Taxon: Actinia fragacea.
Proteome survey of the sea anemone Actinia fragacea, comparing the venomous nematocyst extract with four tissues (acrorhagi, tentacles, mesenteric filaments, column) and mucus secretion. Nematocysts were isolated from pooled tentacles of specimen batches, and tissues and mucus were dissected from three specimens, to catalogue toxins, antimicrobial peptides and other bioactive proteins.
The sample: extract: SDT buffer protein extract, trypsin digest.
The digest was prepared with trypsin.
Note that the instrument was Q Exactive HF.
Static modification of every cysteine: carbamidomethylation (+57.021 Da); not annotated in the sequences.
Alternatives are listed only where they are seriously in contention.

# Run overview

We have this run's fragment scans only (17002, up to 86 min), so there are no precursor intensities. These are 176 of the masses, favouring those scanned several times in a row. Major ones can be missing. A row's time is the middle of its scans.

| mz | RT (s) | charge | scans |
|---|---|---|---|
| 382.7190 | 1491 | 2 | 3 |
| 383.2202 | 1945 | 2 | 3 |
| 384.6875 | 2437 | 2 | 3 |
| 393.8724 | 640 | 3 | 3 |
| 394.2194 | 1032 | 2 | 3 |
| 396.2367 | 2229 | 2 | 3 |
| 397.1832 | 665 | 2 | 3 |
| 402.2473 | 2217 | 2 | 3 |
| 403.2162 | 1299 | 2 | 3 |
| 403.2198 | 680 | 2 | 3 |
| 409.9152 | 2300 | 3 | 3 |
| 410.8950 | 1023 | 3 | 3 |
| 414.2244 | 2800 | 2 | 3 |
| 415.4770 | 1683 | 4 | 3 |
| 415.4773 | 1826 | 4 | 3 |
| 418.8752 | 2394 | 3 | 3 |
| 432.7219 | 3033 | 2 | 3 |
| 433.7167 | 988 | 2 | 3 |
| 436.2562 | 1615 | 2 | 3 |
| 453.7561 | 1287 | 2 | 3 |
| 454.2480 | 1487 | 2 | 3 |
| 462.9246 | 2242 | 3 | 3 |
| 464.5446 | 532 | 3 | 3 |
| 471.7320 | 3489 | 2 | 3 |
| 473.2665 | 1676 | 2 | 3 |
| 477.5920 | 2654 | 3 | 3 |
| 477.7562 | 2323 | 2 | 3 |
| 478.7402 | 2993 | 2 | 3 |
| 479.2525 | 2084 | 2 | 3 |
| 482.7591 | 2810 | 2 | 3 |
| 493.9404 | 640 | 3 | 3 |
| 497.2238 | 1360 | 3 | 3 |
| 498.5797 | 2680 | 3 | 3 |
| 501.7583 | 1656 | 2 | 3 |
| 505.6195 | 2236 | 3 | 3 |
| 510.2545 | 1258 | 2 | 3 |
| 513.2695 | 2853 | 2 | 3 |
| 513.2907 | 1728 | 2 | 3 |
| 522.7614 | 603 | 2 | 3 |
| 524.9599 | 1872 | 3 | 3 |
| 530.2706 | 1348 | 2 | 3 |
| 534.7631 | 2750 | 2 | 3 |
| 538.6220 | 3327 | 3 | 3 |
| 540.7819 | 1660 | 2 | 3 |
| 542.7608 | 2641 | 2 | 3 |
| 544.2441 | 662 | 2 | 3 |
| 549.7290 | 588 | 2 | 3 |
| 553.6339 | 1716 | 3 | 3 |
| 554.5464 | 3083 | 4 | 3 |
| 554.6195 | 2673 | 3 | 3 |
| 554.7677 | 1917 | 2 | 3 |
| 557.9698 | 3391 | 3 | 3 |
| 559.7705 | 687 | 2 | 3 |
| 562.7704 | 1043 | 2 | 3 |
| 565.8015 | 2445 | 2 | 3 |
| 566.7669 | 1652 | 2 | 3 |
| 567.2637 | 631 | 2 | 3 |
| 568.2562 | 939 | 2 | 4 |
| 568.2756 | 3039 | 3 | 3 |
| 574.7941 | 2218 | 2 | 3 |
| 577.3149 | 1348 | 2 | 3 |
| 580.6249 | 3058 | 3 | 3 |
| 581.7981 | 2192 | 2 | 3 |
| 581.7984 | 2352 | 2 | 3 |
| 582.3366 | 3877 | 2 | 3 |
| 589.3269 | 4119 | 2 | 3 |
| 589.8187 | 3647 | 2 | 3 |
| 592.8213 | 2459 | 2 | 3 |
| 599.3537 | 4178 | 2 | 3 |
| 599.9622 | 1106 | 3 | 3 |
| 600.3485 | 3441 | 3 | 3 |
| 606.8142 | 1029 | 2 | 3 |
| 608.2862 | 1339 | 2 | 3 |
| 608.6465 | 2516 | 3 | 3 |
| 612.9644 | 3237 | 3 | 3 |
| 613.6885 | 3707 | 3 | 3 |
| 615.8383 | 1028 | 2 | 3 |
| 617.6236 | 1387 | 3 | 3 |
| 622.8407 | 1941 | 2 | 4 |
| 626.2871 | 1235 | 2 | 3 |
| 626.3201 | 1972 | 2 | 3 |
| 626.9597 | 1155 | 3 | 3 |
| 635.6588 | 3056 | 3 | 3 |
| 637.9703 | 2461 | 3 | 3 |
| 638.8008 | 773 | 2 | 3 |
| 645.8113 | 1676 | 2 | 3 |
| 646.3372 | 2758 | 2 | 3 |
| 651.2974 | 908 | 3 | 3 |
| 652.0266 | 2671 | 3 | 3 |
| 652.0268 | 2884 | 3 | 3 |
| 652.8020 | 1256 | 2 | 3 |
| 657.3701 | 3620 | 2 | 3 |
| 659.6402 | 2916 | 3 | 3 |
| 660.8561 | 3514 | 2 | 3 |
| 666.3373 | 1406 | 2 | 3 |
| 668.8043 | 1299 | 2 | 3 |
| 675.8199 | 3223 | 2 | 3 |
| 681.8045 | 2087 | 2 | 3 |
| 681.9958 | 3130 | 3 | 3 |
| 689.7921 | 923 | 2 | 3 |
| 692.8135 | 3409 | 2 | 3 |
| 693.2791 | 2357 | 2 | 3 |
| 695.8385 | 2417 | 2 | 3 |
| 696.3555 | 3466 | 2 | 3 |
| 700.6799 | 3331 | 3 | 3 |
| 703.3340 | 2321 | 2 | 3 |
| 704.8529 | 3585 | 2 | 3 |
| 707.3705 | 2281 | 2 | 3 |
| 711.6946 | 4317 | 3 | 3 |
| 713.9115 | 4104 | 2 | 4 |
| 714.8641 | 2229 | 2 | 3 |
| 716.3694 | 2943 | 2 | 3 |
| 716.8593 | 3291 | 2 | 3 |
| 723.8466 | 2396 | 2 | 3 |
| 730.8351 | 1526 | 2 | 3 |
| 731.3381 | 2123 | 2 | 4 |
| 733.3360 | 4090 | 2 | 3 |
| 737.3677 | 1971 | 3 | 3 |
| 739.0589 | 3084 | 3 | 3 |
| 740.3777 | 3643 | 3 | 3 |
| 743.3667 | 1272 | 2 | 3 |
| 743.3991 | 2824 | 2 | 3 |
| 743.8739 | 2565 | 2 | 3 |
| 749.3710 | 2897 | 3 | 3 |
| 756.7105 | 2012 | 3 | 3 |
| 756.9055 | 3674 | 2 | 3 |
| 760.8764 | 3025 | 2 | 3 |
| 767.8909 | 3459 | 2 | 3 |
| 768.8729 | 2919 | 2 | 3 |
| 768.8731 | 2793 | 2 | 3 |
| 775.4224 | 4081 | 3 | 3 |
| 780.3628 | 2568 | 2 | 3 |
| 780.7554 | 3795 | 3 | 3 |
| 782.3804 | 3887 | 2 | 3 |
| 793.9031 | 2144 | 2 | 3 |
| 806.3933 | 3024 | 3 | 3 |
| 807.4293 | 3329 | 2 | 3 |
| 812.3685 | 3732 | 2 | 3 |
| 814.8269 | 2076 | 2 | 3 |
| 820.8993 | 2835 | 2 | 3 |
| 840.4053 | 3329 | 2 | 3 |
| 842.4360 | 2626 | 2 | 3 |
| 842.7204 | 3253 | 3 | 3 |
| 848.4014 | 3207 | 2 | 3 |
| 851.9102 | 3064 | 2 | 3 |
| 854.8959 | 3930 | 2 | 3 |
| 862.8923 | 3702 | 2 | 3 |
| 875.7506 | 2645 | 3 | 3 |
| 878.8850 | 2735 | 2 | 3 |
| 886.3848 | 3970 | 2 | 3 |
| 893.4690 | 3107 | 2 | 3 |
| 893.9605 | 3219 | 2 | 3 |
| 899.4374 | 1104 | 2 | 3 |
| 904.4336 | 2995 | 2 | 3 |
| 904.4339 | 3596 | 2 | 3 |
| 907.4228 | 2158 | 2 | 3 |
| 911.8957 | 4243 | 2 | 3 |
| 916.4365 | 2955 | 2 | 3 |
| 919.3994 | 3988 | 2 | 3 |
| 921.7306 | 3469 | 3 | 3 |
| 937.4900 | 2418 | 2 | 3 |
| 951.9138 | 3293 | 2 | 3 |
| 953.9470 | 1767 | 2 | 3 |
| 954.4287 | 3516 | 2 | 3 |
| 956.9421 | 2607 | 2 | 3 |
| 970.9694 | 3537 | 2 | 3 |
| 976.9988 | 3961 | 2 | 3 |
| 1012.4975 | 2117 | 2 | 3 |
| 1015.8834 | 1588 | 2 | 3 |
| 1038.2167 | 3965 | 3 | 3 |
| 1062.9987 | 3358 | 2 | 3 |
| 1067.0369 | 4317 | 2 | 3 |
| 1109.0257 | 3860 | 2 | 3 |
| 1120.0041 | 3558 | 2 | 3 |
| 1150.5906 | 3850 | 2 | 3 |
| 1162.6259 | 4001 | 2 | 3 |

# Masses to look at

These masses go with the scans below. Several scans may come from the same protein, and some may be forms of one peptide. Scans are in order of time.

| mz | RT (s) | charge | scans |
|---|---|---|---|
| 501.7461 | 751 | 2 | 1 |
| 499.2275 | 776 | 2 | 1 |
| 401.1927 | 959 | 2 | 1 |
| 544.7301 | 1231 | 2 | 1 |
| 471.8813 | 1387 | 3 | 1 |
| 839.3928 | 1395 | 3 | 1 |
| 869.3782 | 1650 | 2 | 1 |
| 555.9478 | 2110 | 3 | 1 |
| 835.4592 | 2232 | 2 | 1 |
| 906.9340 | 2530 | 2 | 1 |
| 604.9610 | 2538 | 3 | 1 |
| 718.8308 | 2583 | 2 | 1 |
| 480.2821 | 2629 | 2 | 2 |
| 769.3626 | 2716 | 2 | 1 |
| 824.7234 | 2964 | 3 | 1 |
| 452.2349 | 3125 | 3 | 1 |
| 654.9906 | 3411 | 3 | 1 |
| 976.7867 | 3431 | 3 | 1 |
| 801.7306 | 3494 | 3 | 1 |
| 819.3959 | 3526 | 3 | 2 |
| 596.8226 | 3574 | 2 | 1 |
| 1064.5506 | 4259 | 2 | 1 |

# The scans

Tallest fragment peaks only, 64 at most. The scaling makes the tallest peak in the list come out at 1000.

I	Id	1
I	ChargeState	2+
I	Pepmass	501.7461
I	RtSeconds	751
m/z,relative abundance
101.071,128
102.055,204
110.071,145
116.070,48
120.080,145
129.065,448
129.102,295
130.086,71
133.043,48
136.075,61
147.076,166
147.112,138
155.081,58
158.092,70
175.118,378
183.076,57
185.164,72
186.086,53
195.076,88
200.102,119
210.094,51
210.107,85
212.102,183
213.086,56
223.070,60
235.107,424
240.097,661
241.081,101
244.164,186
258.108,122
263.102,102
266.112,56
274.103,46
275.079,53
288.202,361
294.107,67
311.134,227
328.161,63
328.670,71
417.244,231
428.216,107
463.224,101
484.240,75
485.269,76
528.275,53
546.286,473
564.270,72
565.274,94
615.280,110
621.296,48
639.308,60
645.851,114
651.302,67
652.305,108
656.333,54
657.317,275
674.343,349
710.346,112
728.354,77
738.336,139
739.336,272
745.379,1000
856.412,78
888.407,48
Shortlist:
#1 EQAQEELR (confidence 99%)
From: Synaptojanin-2-binding protein-like (LOC116296833, A0A6P8HZF0, Actinia tenebrosa)
Labelled peaks: 175.118 y(1), 288.202 y(2), 417.244 y(3), 546.286 y(4), 674.343 y(5), 745.379 y(6), 258.108 b(2), 158.092 y(1)-NH3, 528.275 y(4)-H2O, 656.333 y(5)-H2O, 657.317 y(5)-NH3, 328.670 y(5)-H2O++, 728.354 y(6)-NH3, 856.412 y(7)-NH3, 428.216 y(7)-H2O++, 240.097 b(2)-H2O, 241.081 b(2)-NH3, 311.134 b(3)-H2O, 102.055 a(1), 200.102 internal QA, 328.161 internal QAQ, 101.071 imm(Q)
Looks chimeric with: DFSSTGSSGR (2+, m/z 500.72): 263.102 b(2), 463.224 y(5), 564.270 y(6), 651.302 y(7), 738.336 y(8)

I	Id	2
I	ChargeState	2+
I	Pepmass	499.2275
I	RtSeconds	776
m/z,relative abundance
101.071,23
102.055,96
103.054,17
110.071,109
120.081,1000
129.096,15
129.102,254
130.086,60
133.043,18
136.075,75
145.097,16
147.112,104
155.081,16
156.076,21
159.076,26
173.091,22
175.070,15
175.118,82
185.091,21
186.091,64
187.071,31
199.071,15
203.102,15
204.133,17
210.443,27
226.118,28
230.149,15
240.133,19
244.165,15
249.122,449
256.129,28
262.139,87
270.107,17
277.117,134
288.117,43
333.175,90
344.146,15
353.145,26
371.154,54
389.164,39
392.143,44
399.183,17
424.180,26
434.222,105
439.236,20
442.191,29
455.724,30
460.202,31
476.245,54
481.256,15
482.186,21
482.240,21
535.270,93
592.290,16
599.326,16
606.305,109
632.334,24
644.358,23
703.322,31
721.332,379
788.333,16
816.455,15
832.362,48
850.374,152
Shortlist:
#1 FEDATTADK (confidence 99%)
From: alpha-L-fucosidase (LOC116289591, A0A6P8HA12, Actinia tenebrosa)
Labelled peaks: 147.112 y(1), 262.139 y(2), 333.175 y(3), 434.222 y(4), 535.270 y(5), 606.305 y(6), 721.332 y(7), 850.374 y(8), 277.117 b(2), 392.143 b(3), 129.102 y(1)-H2O, 130.086 y(1)-NH3, 703.322 y(7)-H2O, 832.362 y(8)-H2O, 249.122 a(2), 145.097 internal AT-CO, 155.081 internal AT-H2O, 159.076 internal DA-CO, 173.091 internal AT, 185.091 internal TT-H2O, 187.071 internal DA, 203.102 internal TT, 270.107 internal DAT-H2O, 288.117 internal DAT, 389.164 internal DATT, 102.055 imm(E), 120.081 imm(F)

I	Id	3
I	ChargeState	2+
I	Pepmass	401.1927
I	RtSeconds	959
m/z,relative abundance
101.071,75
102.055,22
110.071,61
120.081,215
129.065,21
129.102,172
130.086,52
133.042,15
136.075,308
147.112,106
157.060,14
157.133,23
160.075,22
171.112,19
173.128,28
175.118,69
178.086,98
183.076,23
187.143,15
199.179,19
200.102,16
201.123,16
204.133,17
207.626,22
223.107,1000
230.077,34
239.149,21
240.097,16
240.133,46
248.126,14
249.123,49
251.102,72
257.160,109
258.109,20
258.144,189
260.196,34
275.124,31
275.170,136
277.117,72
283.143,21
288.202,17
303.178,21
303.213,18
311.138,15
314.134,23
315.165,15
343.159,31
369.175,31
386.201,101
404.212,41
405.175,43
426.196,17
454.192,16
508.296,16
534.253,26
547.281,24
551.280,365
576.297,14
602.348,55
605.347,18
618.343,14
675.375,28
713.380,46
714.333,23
Shortlist: none found

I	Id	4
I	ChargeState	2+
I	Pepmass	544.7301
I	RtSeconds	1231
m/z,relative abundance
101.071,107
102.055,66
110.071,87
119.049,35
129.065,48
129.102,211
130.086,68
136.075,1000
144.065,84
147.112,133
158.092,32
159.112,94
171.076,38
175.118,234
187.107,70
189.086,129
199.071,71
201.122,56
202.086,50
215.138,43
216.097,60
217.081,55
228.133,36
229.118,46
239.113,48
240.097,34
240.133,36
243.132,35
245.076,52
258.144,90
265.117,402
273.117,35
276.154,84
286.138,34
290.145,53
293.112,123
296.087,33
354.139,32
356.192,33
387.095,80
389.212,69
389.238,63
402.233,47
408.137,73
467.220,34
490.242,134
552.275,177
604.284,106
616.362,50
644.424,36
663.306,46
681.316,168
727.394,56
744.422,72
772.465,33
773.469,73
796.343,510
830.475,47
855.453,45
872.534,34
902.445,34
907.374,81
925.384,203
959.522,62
Shortlist:
#1 YEDEYVDR (confidence 99%)
From: Propionyl-CoA carboxylase beta chain, mitochondrial (LOC116286817, A0A6P8H929, Actinia tenebrosa)
Labelled peaks: 175.118 y(1), 290.145 y(2), 389.212 y(3), 552.275 y(4), 681.316 y(5), 796.343 y(6), 925.384 y(7), 293.112 b(2), 408.137 b(3), 158.092 y(1)-NH3, 273.117 y(2)-NH3, 663.306 y(5)-H2O, 907.374 y(7)-H2O, 265.117 a(2), 217.081 internal ED-CO, 245.076 internal ED, 102.055 imm(E), 136.075 imm(Y)

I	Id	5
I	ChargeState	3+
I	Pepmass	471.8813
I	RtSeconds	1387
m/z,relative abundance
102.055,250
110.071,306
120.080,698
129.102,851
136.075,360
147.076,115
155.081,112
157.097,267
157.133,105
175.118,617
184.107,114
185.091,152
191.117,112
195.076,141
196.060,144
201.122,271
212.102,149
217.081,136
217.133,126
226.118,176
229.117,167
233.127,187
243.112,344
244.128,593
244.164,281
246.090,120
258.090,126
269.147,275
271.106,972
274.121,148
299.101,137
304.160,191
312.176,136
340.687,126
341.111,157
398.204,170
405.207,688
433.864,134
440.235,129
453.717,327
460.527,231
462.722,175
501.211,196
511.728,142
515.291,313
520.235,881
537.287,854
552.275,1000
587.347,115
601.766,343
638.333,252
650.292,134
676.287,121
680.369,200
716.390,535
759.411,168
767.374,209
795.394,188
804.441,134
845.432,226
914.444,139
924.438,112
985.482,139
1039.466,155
Shortlist: not identified

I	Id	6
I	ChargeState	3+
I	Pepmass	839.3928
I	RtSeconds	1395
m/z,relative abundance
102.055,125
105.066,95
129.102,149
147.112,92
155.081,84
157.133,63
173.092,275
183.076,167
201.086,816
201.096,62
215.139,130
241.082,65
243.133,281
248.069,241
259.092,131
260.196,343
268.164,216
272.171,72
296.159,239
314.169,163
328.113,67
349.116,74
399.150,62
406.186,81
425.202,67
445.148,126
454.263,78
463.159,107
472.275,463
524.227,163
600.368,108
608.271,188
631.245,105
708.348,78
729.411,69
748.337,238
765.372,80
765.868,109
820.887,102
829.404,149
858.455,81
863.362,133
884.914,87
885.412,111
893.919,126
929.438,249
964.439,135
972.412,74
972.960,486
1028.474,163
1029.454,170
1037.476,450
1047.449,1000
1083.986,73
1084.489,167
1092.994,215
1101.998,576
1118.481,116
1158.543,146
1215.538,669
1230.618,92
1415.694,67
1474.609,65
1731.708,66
Shortlist:
#1 EAIEESAEQNGQKEDEEKPDLK (confidence 99%)
From: HIV Tat-specific factor 1-like (LOC116301984, A0A6P8IJX9, Actinia tenebrosa)
Labelled peaks: 147.112 y(1), 260.196 y(2), 472.275 y(4), 600.368 y(5), 729.411 y(6), 858.455 y(7), 1230.618 y(10), 1415.694 y(12), 708.348 y(12)++, 765.372 y(13)++, 829.404 y(14)++, 893.919 y(15)++, 929.438 y(16)++, 972.960 y(17)++, 1037.476 y(18)++, 1101.998 y(19)++, 1158.543 y(20)++, 201.086 b(2), 314.169 b(3), 129.102 y(1)-H2O, 454.263 y(4)-H2O, 820.887 y(14)-NH3++, 884.914 y(15)-H2O++, 885.412 y(15)-NH3++, 964.439 y(17)-NH3++, 1028.474 y(18)-H2O++, 1092.994 y(19)-H2O++, 183.076 b(2)-H2O, 296.159 b(3)-H2O, 425.202 b(4)-H2O, 102.055 a(1), 173.092 a(2), 215.139 internal IE-CO, 241.082 internal EE-H2O, 243.133 internal IE, 259.092 internal EE, 765.868 y(13)++ 13C

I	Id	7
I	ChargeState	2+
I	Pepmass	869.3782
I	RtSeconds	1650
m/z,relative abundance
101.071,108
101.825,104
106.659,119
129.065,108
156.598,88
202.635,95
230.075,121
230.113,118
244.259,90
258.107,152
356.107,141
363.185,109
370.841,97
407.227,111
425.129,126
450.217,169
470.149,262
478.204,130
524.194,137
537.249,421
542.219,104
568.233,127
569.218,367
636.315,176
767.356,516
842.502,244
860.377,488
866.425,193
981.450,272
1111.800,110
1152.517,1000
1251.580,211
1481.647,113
Shortlist:
#1 QEDNVGNDVMVSSSEK (confidence 90%)
From: Endothelin-converting enzyme 1-like (LOC116288204, A0A6P8HDV5, Actinia tenebrosa)
Labelled peaks: 363.185 y(3), 450.217 y(4), 537.249 y(5), 636.315 y(6), 767.356 y(7), 866.425 y(8), 981.450 y(9), 1152.517 y(11), 1251.580 y(12), 258.107 b(2), 356.107 b(3)-NH3, 470.149 b(4)-NH3, 568.233 b(5)-H2O, 569.218 b(5)-NH3, 101.071 a(1), 230.113 a(2), 860.377 precursor-H2O++, 230.075 internal DN

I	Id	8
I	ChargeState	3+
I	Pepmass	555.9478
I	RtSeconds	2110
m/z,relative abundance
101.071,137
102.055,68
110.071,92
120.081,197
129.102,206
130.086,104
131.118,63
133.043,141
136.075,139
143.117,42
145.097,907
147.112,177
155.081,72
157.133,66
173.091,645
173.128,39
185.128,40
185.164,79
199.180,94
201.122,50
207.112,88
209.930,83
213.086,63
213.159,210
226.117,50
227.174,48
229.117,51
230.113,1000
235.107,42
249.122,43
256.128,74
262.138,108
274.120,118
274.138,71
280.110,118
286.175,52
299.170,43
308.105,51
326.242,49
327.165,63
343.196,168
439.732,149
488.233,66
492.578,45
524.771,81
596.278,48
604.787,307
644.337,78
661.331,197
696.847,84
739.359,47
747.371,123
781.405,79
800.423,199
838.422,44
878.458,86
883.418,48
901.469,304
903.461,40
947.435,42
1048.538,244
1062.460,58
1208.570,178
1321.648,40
Shortlist:
#1 TATALCFTGVRPEDK (confidence 99%)
From: 60S ribosomal protein L7a (LOC116298215, A0A6P8I3M9, Actinia tenebrosa)
Labelled peaks: 147.112 y(1), 262.138 y(2), 488.233 y(4), 644.337 y(5), 800.423 y(7), 901.469 y(8), 1048.538 y(9), 524.771 y(9)++, 1208.570 y(10), 604.787 y(10)++, 1321.648 y(11), 661.331 y(11)++, 696.847 y(12)++, 747.371 y(13)++, 173.091 b(2), 274.138 b(3), 129.102 y(1)-H2O, 130.086 y(1)-NH3, 596.278 y(10)-NH3++, 155.081 b(2)-H2O, 256.128 b(3)-H2O, 327.165 b(4)-H2O, 145.097 a(2), 157.133 internal AL-CO, 185.128 internal AL, 249.122 internal FT, 274.120 internal LC, 280.110 internal CF-CO, 286.175 internal TAL, 308.105 internal CF, 102.055 imm(E), 120.081 imm(F), 133.043 imm(C(cam))

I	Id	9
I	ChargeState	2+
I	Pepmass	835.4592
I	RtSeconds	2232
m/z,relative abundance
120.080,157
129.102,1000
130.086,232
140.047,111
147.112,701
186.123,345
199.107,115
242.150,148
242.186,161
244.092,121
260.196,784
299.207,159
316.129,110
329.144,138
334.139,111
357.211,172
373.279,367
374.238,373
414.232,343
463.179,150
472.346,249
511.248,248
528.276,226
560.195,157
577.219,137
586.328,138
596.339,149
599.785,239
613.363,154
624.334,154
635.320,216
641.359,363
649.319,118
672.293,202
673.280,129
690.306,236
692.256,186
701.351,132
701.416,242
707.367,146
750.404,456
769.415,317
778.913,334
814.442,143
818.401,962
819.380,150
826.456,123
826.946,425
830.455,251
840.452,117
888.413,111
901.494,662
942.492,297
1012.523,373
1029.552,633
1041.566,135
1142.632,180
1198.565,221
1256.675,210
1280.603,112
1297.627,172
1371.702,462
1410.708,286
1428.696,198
Shortlist:
#1 KGNIDIYTYTQILK (confidence 50%)
#2 KGNIDYITYTQILK (confidence 15%)
#3 KGINDYITYTQILK (confidence 5%)
Labelled peaks for the first candidate: 147.112 y(1), 260.196 y(2), 373.279 y(3), 1029.552 y(8), 1142.632 y(9), 186.123 b(2), 528.276 b(5), 641.359 b(6), 1297.627 b(11), 649.319 b(11)++, 1410.708 b(12), 129.102 y(1)-H2O, 130.086 y(1)-NH3, 242.186 y(2)-H2O, 1012.523 y(8)-NH3, 511.248 b(5)-NH3, 624.334 b(6)-NH3, 1280.603 b(11)-NH3, 613.363 a(6), 826.456 precursor-H2O++, 826.946 precursor-NH3++

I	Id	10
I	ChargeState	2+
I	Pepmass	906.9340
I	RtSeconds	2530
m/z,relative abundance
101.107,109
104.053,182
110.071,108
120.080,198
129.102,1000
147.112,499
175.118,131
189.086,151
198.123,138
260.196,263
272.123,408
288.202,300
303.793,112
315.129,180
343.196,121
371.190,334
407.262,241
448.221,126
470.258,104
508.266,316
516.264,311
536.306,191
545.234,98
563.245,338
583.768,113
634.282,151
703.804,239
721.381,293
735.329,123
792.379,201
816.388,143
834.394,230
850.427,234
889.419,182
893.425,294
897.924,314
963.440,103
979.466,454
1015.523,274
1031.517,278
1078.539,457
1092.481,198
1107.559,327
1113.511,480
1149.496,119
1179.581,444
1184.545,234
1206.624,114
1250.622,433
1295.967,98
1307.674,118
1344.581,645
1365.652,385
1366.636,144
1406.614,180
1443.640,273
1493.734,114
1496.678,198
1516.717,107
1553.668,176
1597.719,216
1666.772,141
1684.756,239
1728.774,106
Shortlist: unassigned

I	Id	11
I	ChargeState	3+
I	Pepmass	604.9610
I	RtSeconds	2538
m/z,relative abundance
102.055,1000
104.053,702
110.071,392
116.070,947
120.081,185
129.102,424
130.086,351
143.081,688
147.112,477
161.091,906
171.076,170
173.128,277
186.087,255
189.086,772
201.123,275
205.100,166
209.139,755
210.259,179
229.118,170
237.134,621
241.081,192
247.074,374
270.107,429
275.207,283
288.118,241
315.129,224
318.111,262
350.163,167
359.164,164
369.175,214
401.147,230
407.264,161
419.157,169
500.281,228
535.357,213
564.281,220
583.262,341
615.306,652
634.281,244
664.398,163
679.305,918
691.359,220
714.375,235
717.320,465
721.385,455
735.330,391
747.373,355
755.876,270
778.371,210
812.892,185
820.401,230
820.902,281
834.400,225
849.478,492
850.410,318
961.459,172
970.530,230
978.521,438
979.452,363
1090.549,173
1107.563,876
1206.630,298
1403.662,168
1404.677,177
Shortlist: no confident match

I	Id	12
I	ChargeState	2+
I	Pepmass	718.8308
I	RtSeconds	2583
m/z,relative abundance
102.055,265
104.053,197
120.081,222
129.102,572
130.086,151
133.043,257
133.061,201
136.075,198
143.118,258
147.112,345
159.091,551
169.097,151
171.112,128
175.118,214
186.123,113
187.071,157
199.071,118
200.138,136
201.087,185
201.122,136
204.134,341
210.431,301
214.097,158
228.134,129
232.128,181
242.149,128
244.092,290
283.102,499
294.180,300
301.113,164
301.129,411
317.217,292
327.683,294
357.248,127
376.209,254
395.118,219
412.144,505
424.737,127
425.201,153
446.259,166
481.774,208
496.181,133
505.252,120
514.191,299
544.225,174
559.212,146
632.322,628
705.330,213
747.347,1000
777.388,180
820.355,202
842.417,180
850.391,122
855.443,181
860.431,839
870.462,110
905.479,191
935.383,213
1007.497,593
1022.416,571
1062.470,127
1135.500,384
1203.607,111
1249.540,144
Shortlist:
#1 EGNEFIDGEELGK (confidence 99%)
From: HIV Tat-specific factor 1-like (LOC116301984, A0A6P8IJX9, Actinia tenebrosa)
Labelled peaks: 147.112 y(1), 204.134 y(2), 317.217 y(3), 446.259 y(4), 632.322 y(6), 747.347 y(7), 860.431 y(8), 1007.497 y(9), 187.071 b(2), 301.113 b(3), 129.102 y(1)-H2O, 130.086 y(1)-NH3, 186.123 y(2)-H2O, 842.417 y(8)-H2O, 283.102 b(3)-H2O, 412.144 b(4)-H2O, 559.212 b(5)-H2O, 102.055 a(1), 120.081 imm(F)

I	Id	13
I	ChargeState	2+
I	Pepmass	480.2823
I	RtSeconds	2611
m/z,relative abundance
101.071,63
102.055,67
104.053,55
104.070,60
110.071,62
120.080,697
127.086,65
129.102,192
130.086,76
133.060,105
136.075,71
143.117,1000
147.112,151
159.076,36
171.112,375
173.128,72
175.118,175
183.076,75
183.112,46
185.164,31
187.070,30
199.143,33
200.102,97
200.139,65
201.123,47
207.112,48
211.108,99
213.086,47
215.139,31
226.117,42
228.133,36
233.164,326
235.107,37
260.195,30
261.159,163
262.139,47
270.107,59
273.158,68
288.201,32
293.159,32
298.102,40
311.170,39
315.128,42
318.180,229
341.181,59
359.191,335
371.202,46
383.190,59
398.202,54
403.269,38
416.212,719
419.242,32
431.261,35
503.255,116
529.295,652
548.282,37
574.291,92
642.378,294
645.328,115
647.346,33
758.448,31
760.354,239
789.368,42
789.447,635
Shortlist:
#1 AVFIIGPDK (confidence 99%)
From: Peroxiredoxin-6-like (LOC116304834, A0A6P8IU89, Actinia tenebrosa)
Labelled peaks: 147.112 y(1), 262.139 y(2), 359.191 y(3), 416.212 y(4), 529.295 y(5), 642.378 y(6), 789.447 y(7), 171.112 b(2), 318.180 b(3), 431.261 b(4), 129.102 y(1)-H2O, 130.086 y(1)-NH3, 341.181 y(3)-H2O, 398.202 y(4)-H2O, 143.117 a(2), 403.269 a(4), 213.086 internal PD, 233.164 internal FI-CO, 261.159 internal FI, 270.107 internal GPD, 383.190 internal IGPD, 120.080 imm(F)

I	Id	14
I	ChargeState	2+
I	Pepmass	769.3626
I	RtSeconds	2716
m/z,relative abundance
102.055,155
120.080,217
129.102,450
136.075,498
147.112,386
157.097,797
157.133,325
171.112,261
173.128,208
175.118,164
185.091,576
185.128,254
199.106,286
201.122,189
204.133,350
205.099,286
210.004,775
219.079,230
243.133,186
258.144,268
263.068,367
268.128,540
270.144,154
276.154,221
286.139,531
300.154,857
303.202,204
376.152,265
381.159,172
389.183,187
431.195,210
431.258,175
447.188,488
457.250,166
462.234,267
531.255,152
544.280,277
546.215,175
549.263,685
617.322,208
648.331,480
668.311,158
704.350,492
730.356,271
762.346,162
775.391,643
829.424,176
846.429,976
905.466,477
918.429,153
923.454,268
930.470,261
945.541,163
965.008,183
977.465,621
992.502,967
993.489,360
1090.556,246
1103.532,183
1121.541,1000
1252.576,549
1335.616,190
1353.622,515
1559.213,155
Shortlist:
#1 SPTMESGSIVSWEK (confidence 99%)
From: Acetyltransferase component of pyruvate dehydrogenase complex (LOC116297632, A0A6P8I1U6, Actinia tenebrosa)
Labelled peaks: 147.112 y(1), 276.154 y(2), 462.234 y(3), 549.263 y(4), 648.331 y(5), 905.466 y(8), 992.502 y(9), 1121.541 y(10), 1252.576 y(11), 1353.622 y(12), 185.091 b(2), 286.139 b(3), 546.215 b(5), 129.102 y(1)-H2O, 531.255 y(4)-H2O, 1103.532 y(10)-H2O, 1335.616 y(12)-H2O, 668.311 y(12)-H2O++, 268.128 b(3)-H2O, 157.097 a(2), 258.144 a(3), 102.055 imm(E)

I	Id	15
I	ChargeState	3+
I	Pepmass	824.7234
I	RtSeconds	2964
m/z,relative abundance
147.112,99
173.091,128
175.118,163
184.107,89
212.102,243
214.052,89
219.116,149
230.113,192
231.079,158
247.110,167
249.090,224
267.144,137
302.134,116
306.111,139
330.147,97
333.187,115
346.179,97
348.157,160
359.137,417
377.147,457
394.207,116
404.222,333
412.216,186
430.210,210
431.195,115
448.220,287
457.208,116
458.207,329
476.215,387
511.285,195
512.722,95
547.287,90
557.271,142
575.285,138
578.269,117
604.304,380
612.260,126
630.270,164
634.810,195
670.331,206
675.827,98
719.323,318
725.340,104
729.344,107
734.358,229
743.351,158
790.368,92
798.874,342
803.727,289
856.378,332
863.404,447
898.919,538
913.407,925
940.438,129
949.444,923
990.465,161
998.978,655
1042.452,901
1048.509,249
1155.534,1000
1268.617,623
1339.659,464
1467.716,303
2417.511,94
Shortlist:
#1 AGTM[Oxidation]VVTAEEGAALLEGHDAEAGTR (confidence 99%)
From: HIV Tat-specific factor 1-like (LOC116301984, A0A6P8IJX9, Actinia tenebrosa)
Labelled peaks: 175.118 y(1), 333.187 y(3), 404.222 y(4), 604.304 y(6), 719.323 y(7), 856.378 y(8), 913.407 y(9), 457.208 y(9)++, 1042.452 y(10), 1155.534 y(11), 578.269 y(11)++, 1268.617 y(12), 634.810 y(12)++, 1339.659 y(13), 670.331 y(13)++, 1467.716 y(15), 734.358 y(15)++, 798.874 y(16)++, 863.404 y(17)++, 898.919 y(18)++, 949.444 y(19)++, 998.978 y(20)++, 1048.509 y(21)++, 230.113 b(3), 377.147 b(4), 476.215 b(5), 575.285 b(6), 512.722 y(10)-H2O++, 790.368 y(16)-NH3++, 940.438 y(19)-H2O++, 990.465 y(20)-NH3++, 212.102 b(3)-H2O, 359.137 b(4)-H2O, 412.216 b(5)-CH4SO, 458.207 b(5)-H2O, 511.285 b(6)-CH4SO, 557.271 b(6)-H2O, 448.220 a(5), 547.287 a(6), 173.091 internal TA, 219.116 internal M[Oxidation]V-CO, 231.079 internal TM[Oxidation]-H2O, 247.110 internal M[Oxidation]V, 249.090 internal TM[Oxidation], 302.134 internal TAE, 306.111 internal GTM[Oxidation], 330.147 internal TM[Oxidation]V-H2O, 346.179 internal M[Oxidation]VV, 348.157 internal TM[Oxidation]V

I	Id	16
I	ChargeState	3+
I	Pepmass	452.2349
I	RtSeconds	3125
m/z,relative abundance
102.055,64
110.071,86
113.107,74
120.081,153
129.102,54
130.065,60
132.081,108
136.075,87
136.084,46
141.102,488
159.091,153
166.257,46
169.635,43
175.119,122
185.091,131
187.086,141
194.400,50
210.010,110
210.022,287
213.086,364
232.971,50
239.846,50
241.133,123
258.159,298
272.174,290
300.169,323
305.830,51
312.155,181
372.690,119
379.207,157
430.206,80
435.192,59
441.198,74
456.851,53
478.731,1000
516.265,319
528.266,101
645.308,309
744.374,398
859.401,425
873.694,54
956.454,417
Shortlist:
#1 IWVPDVEHGFR (confidence 99%)
From: Unconventional myosin-VI-like isoform X1 (LOC116306798, A0A6P8J413, Actinia tenebrosa)
Labelled peaks: 175.119 y(1), 379.207 y(3), 516.265 y(4), 645.308 y(5), 744.374 y(6), 372.690 y(6)++, 859.401 y(7), 430.206 y(7)++, 956.454 y(8), 478.731 y(8)++, 528.266 y(9)++, 300.169 b(2), 272.174 a(2), 185.091 internal PD-CO, 213.086 internal PD, 312.155 internal VPD, 441.198 internal PDVE, 102.055 imm(E), 110.071 imm(H), 120.081 imm(F), 159.091 imm(W)

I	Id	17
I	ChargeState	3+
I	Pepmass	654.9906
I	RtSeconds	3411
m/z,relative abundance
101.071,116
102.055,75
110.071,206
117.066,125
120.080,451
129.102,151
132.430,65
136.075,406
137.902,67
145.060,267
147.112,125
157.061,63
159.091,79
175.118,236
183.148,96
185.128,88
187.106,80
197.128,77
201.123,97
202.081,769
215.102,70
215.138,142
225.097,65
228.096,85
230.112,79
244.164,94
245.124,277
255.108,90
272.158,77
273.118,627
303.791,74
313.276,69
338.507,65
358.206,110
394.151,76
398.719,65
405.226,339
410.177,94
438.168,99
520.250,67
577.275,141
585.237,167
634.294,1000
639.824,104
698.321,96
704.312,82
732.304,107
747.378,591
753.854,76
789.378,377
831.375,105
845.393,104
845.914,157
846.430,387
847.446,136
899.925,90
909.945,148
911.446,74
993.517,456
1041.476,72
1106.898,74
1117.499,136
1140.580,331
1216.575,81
Shortlist:
#1 SGGAIANDHFFVIGGDVMR (confidence 99%)
From: Kelch domain-containing protein 8A-like isoform X1 (LOC116306075, A0A6P8IXW4, Actinia tenebrosa)
Labelled peaks: 175.118 y(1), 405.226 y(3), 520.250 y(4), 577.275 y(5), 634.294 y(6), 747.378 y(7), 993.517 y(9), 1140.580 y(10), 753.854 y(13)++, 789.378 y(14)++, 845.914 y(15)++, 909.945 y(17)++, 145.060 b(2), 202.081 b(3), 273.118 b(4), 1117.499 b(11), 1216.575 b(12), 255.108 b(4)-H2O, 117.066 a(2), 245.124 a(4), 185.128 internal AI, 187.106 internal DV-CO, 215.102 internal DV, 110.071 imm(H), 120.080 imm(F)

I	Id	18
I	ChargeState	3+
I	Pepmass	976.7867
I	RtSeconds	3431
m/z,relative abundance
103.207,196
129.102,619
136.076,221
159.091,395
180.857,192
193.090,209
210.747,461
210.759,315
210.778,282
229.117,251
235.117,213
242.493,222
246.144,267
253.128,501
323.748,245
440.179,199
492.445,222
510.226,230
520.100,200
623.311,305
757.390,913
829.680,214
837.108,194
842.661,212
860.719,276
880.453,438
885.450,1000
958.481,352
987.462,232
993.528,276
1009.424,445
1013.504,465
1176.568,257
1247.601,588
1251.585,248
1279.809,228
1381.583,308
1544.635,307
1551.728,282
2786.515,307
Shortlist: no peptide assigned

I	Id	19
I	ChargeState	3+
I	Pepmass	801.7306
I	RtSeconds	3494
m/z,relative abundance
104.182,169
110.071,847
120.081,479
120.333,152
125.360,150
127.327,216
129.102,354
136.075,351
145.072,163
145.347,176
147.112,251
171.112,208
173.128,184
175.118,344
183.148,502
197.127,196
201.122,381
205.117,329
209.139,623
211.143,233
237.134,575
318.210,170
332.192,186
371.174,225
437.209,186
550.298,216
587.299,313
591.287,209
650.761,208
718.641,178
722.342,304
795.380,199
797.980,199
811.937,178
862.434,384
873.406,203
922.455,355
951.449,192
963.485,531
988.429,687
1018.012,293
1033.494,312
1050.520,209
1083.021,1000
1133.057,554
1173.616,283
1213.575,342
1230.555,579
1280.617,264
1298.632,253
Shortlist:
#1 ASEHATYIDIEPITGITMQANK (confidence 90%)
From: Lysosome membrane protein 2-like (LOC116293645, A0A6P8HPG7, Actinia tenebrosa)
Labelled peaks: 147.112 y(1), 332.192 y(3), 591.287 y(5), 862.434 y(8), 963.485 y(9), 1173.616 y(11), 873.406 b(8), 437.209 b(8)++, 988.429 b(9), 1230.555 b(11), 129.102 y(1)-H2O, 110.071 imm(H), 136.075 imm(Y)
Looks chimeric with: MGLSYQSLGDFANAK (2+, m/z 801.39): 550.298 y(5), 722.342 y(7), 922.455 y(9), 1050.520 y(10), 1213.575 y(11)

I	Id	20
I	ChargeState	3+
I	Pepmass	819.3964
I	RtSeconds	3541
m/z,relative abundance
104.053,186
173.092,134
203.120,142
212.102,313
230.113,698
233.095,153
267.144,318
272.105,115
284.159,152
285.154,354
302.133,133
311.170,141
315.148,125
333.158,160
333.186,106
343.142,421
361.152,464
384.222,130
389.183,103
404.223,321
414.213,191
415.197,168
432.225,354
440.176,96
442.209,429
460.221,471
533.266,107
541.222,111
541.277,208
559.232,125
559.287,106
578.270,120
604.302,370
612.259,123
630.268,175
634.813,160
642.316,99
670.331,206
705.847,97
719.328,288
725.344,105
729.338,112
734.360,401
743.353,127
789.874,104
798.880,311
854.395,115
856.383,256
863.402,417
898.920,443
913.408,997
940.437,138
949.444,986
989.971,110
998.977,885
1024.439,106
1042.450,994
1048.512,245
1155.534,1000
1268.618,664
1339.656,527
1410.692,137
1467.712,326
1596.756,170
Against scan 15, this peptide measures about 15.98 Da lighter. Shared peaks include scan 15's y(15), y(15)++, y(16)++, y(17)++, y(18)++, y(19)++, y(20)++ and y(21)++.
Shortlist:
#1 AGTMVVTAEEGAALLEGHDAEAGTR (confidence 99%)
From: HIV Tat-specific factor 1-like (LOC116301984, A0A6P8IJX9, Actinia tenebrosa)
Labelled peaks: 333.186 y(3), 404.223 y(4), 533.266 y(5), 604.302 y(6), 719.328 y(7), 856.383 y(8), 913.408 y(9), 1042.450 y(10), 1155.534 y(11), 578.270 y(11)++, 1268.618 y(12), 634.813 y(12)++, 1339.656 y(13), 670.331 y(13)++, 1410.692 y(14), 705.847 y(14)++, 1467.712 y(15), 734.360 y(15)++, 1596.756 y(16), 798.880 y(16)++, 863.402 y(17)++, 898.920 y(18)++, 949.444 y(19)++, 998.977 y(20)++, 1048.512 y(21)++, 230.113 b(3), 361.152 b(4), 460.221 b(5), 559.287 b(6), 1024.439 y(10)-H2O, 789.874 y(16)-H2O++, 854.395 y(17)-H2O++, 940.437 y(19)-H2O++, 989.971 y(20)-H2O++, 212.102 b(3)-H2O, 343.142 b(4)-H2O, 442.209 b(5)-H2O, 541.277 b(6)-H2O, 333.158 a(4), 432.225 a(5), 173.092 internal TA, 233.095 internal TM, 302.133 internal TAE, 389.183 internal GTMV, 104.053 imm(M)

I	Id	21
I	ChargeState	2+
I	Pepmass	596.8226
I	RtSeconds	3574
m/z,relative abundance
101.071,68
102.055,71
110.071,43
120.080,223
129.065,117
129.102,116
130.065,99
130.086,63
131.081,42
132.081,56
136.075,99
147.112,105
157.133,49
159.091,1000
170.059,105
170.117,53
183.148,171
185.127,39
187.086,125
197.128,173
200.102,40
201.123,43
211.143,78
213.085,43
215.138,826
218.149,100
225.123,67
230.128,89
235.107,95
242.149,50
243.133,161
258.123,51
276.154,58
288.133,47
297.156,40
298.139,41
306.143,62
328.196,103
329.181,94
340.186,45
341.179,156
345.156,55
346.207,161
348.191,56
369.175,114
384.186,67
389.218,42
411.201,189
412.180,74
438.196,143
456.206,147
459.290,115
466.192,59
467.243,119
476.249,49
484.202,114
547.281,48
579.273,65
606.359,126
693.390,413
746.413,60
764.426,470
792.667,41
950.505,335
Shortlist:
#1 EIWASFIQAK (confidence 99%)
From: von Willebrand factor D and EGF domain-containing protein-like (LOC116304055, A0A6P8IRQ8, Actinia tenebrosa)
Labelled peaks: 147.112 y(1), 218.149 y(2), 346.207 y(3), 459.290 y(4), 606.359 y(5), 693.390 y(6), 764.426 y(7), 950.505 y(8), 243.133 b(2), 129.102 y(1)-H2O, 130.086 y(1)-NH3, 201.123 y(2)-NH3, 328.196 y(3)-H2O, 329.181 y(3)-NH3, 746.413 y(7)-H2O, 467.243 y(8)-NH3++, 225.123 b(2)-H2O, 411.201 b(3)-H2O, 102.055 a(1), 215.138 a(2), 200.102 internal QA, 230.128 internal WA-CO, 235.107 internal SF, 242.149 internal IQ, 258.123 internal WA, 288.133 internal ASF-H2O, 306.143 internal ASF, 345.156 internal WAS, 348.191 internal SFI, 389.218 internal FIQ, 476.249 internal SFIQ, 101.071 imm(Q), 120.080 imm(F), 159.091 imm(W)

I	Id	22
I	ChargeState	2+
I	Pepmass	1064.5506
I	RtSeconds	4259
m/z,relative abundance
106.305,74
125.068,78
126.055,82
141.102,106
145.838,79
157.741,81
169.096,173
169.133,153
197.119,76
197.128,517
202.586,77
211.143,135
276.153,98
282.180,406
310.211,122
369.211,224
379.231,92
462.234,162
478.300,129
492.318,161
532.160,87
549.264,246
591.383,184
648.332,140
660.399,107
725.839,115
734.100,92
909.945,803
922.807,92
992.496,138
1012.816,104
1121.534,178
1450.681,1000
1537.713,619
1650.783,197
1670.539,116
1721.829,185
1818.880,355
Against scan 14, the neutral mass is about 590.38 Da heavier. Recurring here: that scan's y(2), y(3), y(4), y(5), y(9) and y(10).
Shortlist:
#1 VPLPALSPTMESGSIVSWEK (confidence 99%)
From: Acetyltransferase component of pyruvate dehydrogenase complex (LOC116297632, A0A6P8I1U6, Actinia tenebrosa)
Labelled peaks: 276.153 y(2), 462.234 y(3), 549.264 y(4), 648.332 y(5), 992.496 y(9), 1121.534 y(10), 1450.681 y(13), 725.839 y(13)++, 1537.713 y(14), 1650.783 y(15), 1721.829 y(16), 1818.880 y(17), 909.945 y(17)++, 197.128 b(2), 310.211 b(3), 478.300 b(5), 591.383 b(6), 660.399 b(7)-H2O, 169.133 a(2), 141.102 internal PA-CO, 169.096 internal PA, 211.143 internal PL, 282.180 internal LPA, 369.211 internal PALS, 379.231 internal PLPA, 492.318 internal PLPAL

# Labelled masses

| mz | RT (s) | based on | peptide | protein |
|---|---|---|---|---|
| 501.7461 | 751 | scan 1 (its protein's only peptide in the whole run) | EQAQEELR | Synaptojanin-2-binding protein-like (A0A6P8HZF0) (rests on one peptide) |
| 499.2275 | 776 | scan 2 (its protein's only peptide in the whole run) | FEDATTADK | alpha-L-fucosidase (A0A6P8HA12) (rests on one peptide) |
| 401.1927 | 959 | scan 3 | unassigned | - |
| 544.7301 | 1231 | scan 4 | YEDEYVDR | Propionyl-CoA carboxylase beta chain, mitochondrial (A0A6P8H929) |
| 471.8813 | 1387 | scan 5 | unassigned | - |
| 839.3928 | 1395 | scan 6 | EAIEESAEQNGQKEDEEKPDLK | HIV Tat-specific factor 1-like (A0A6P8IJX9) |
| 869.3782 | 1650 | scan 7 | QEDNVGNDVMVSSSEK | Endothelin-converting enzyme 1-like (A0A6P8HDV5) |
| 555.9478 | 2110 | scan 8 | TATALCFTGVRPEDK | 60S ribosomal protein L7a (A0A6P8I3M9) |
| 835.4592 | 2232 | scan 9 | KGNIDIYTYTQILK (only a guess) | - |
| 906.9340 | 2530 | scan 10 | unassigned | - |
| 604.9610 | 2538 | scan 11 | unassigned | - |
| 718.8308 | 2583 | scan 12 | EGNEFIDGEELGK | HIV Tat-specific factor 1-like (A0A6P8IJX9) |
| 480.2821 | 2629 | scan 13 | AVFIIGPDK | Peroxiredoxin-6-like (A0A6P8IU89) |
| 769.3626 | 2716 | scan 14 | SPTMESGSIVSWEK | Acetyltransferase component of pyruvate dehydrogenase complex (A0A6P8I1U6) |
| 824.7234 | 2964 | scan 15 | AGTM[Oxidation]VVTAEEGAALLEGHDAEAGTR | HIV Tat-specific factor 1-like (A0A6P8IJX9) |
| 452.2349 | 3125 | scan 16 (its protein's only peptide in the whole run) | IWVPDVEHGFR | Unconventional myosin-VI-like isoform X1 (A0A6P8J413) (rests on one peptide) |
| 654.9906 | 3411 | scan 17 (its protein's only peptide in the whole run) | SGGAIANDHFFVIGGDVMR | Kelch domain-containing protein 8A-like isoform X1 (A0A6P8IXW4) (rests on one peptide) |
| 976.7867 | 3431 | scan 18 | unassigned | - |
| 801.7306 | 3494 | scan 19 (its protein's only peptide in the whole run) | ASEHATYIDIEPITGITMQANK | Lysosome membrane protein 2-like (A0A6P8HPG7) (rests on one peptide) |
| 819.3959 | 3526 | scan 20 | AGTMVVTAEEGAALLEGHDAEAGTR | HIV Tat-specific factor 1-like (A0A6P8IJX9) |
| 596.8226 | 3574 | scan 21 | EIWASFIQAK | von Willebrand factor D and EGF domain-containing protein-like (A0A6P8IRQ8) |
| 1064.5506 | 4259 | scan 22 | VPLPALSPTMESGSIVSWEK | Acetyltransferase component of pyruvate dehydrogenase complex (A0A6P8I1U6) |

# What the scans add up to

- Scans 6, 12, 15 and 20: 3 peptides of HIV Tat-specific factor 1-like (LOC116301984, A0A6P8IJX9, Actinia tenebrosa). These scans cover residues 71-83, 120-144 and 152-173 of its 202 residues.
- Scans 14 and 22: 2 peptides of Acetyltransferase component of pyruvate dehydrogenase complex (LOC116297632, A0A6P8I1U6, Actinia tenebrosa). These scans cover residues 72-91 of its 498 residues.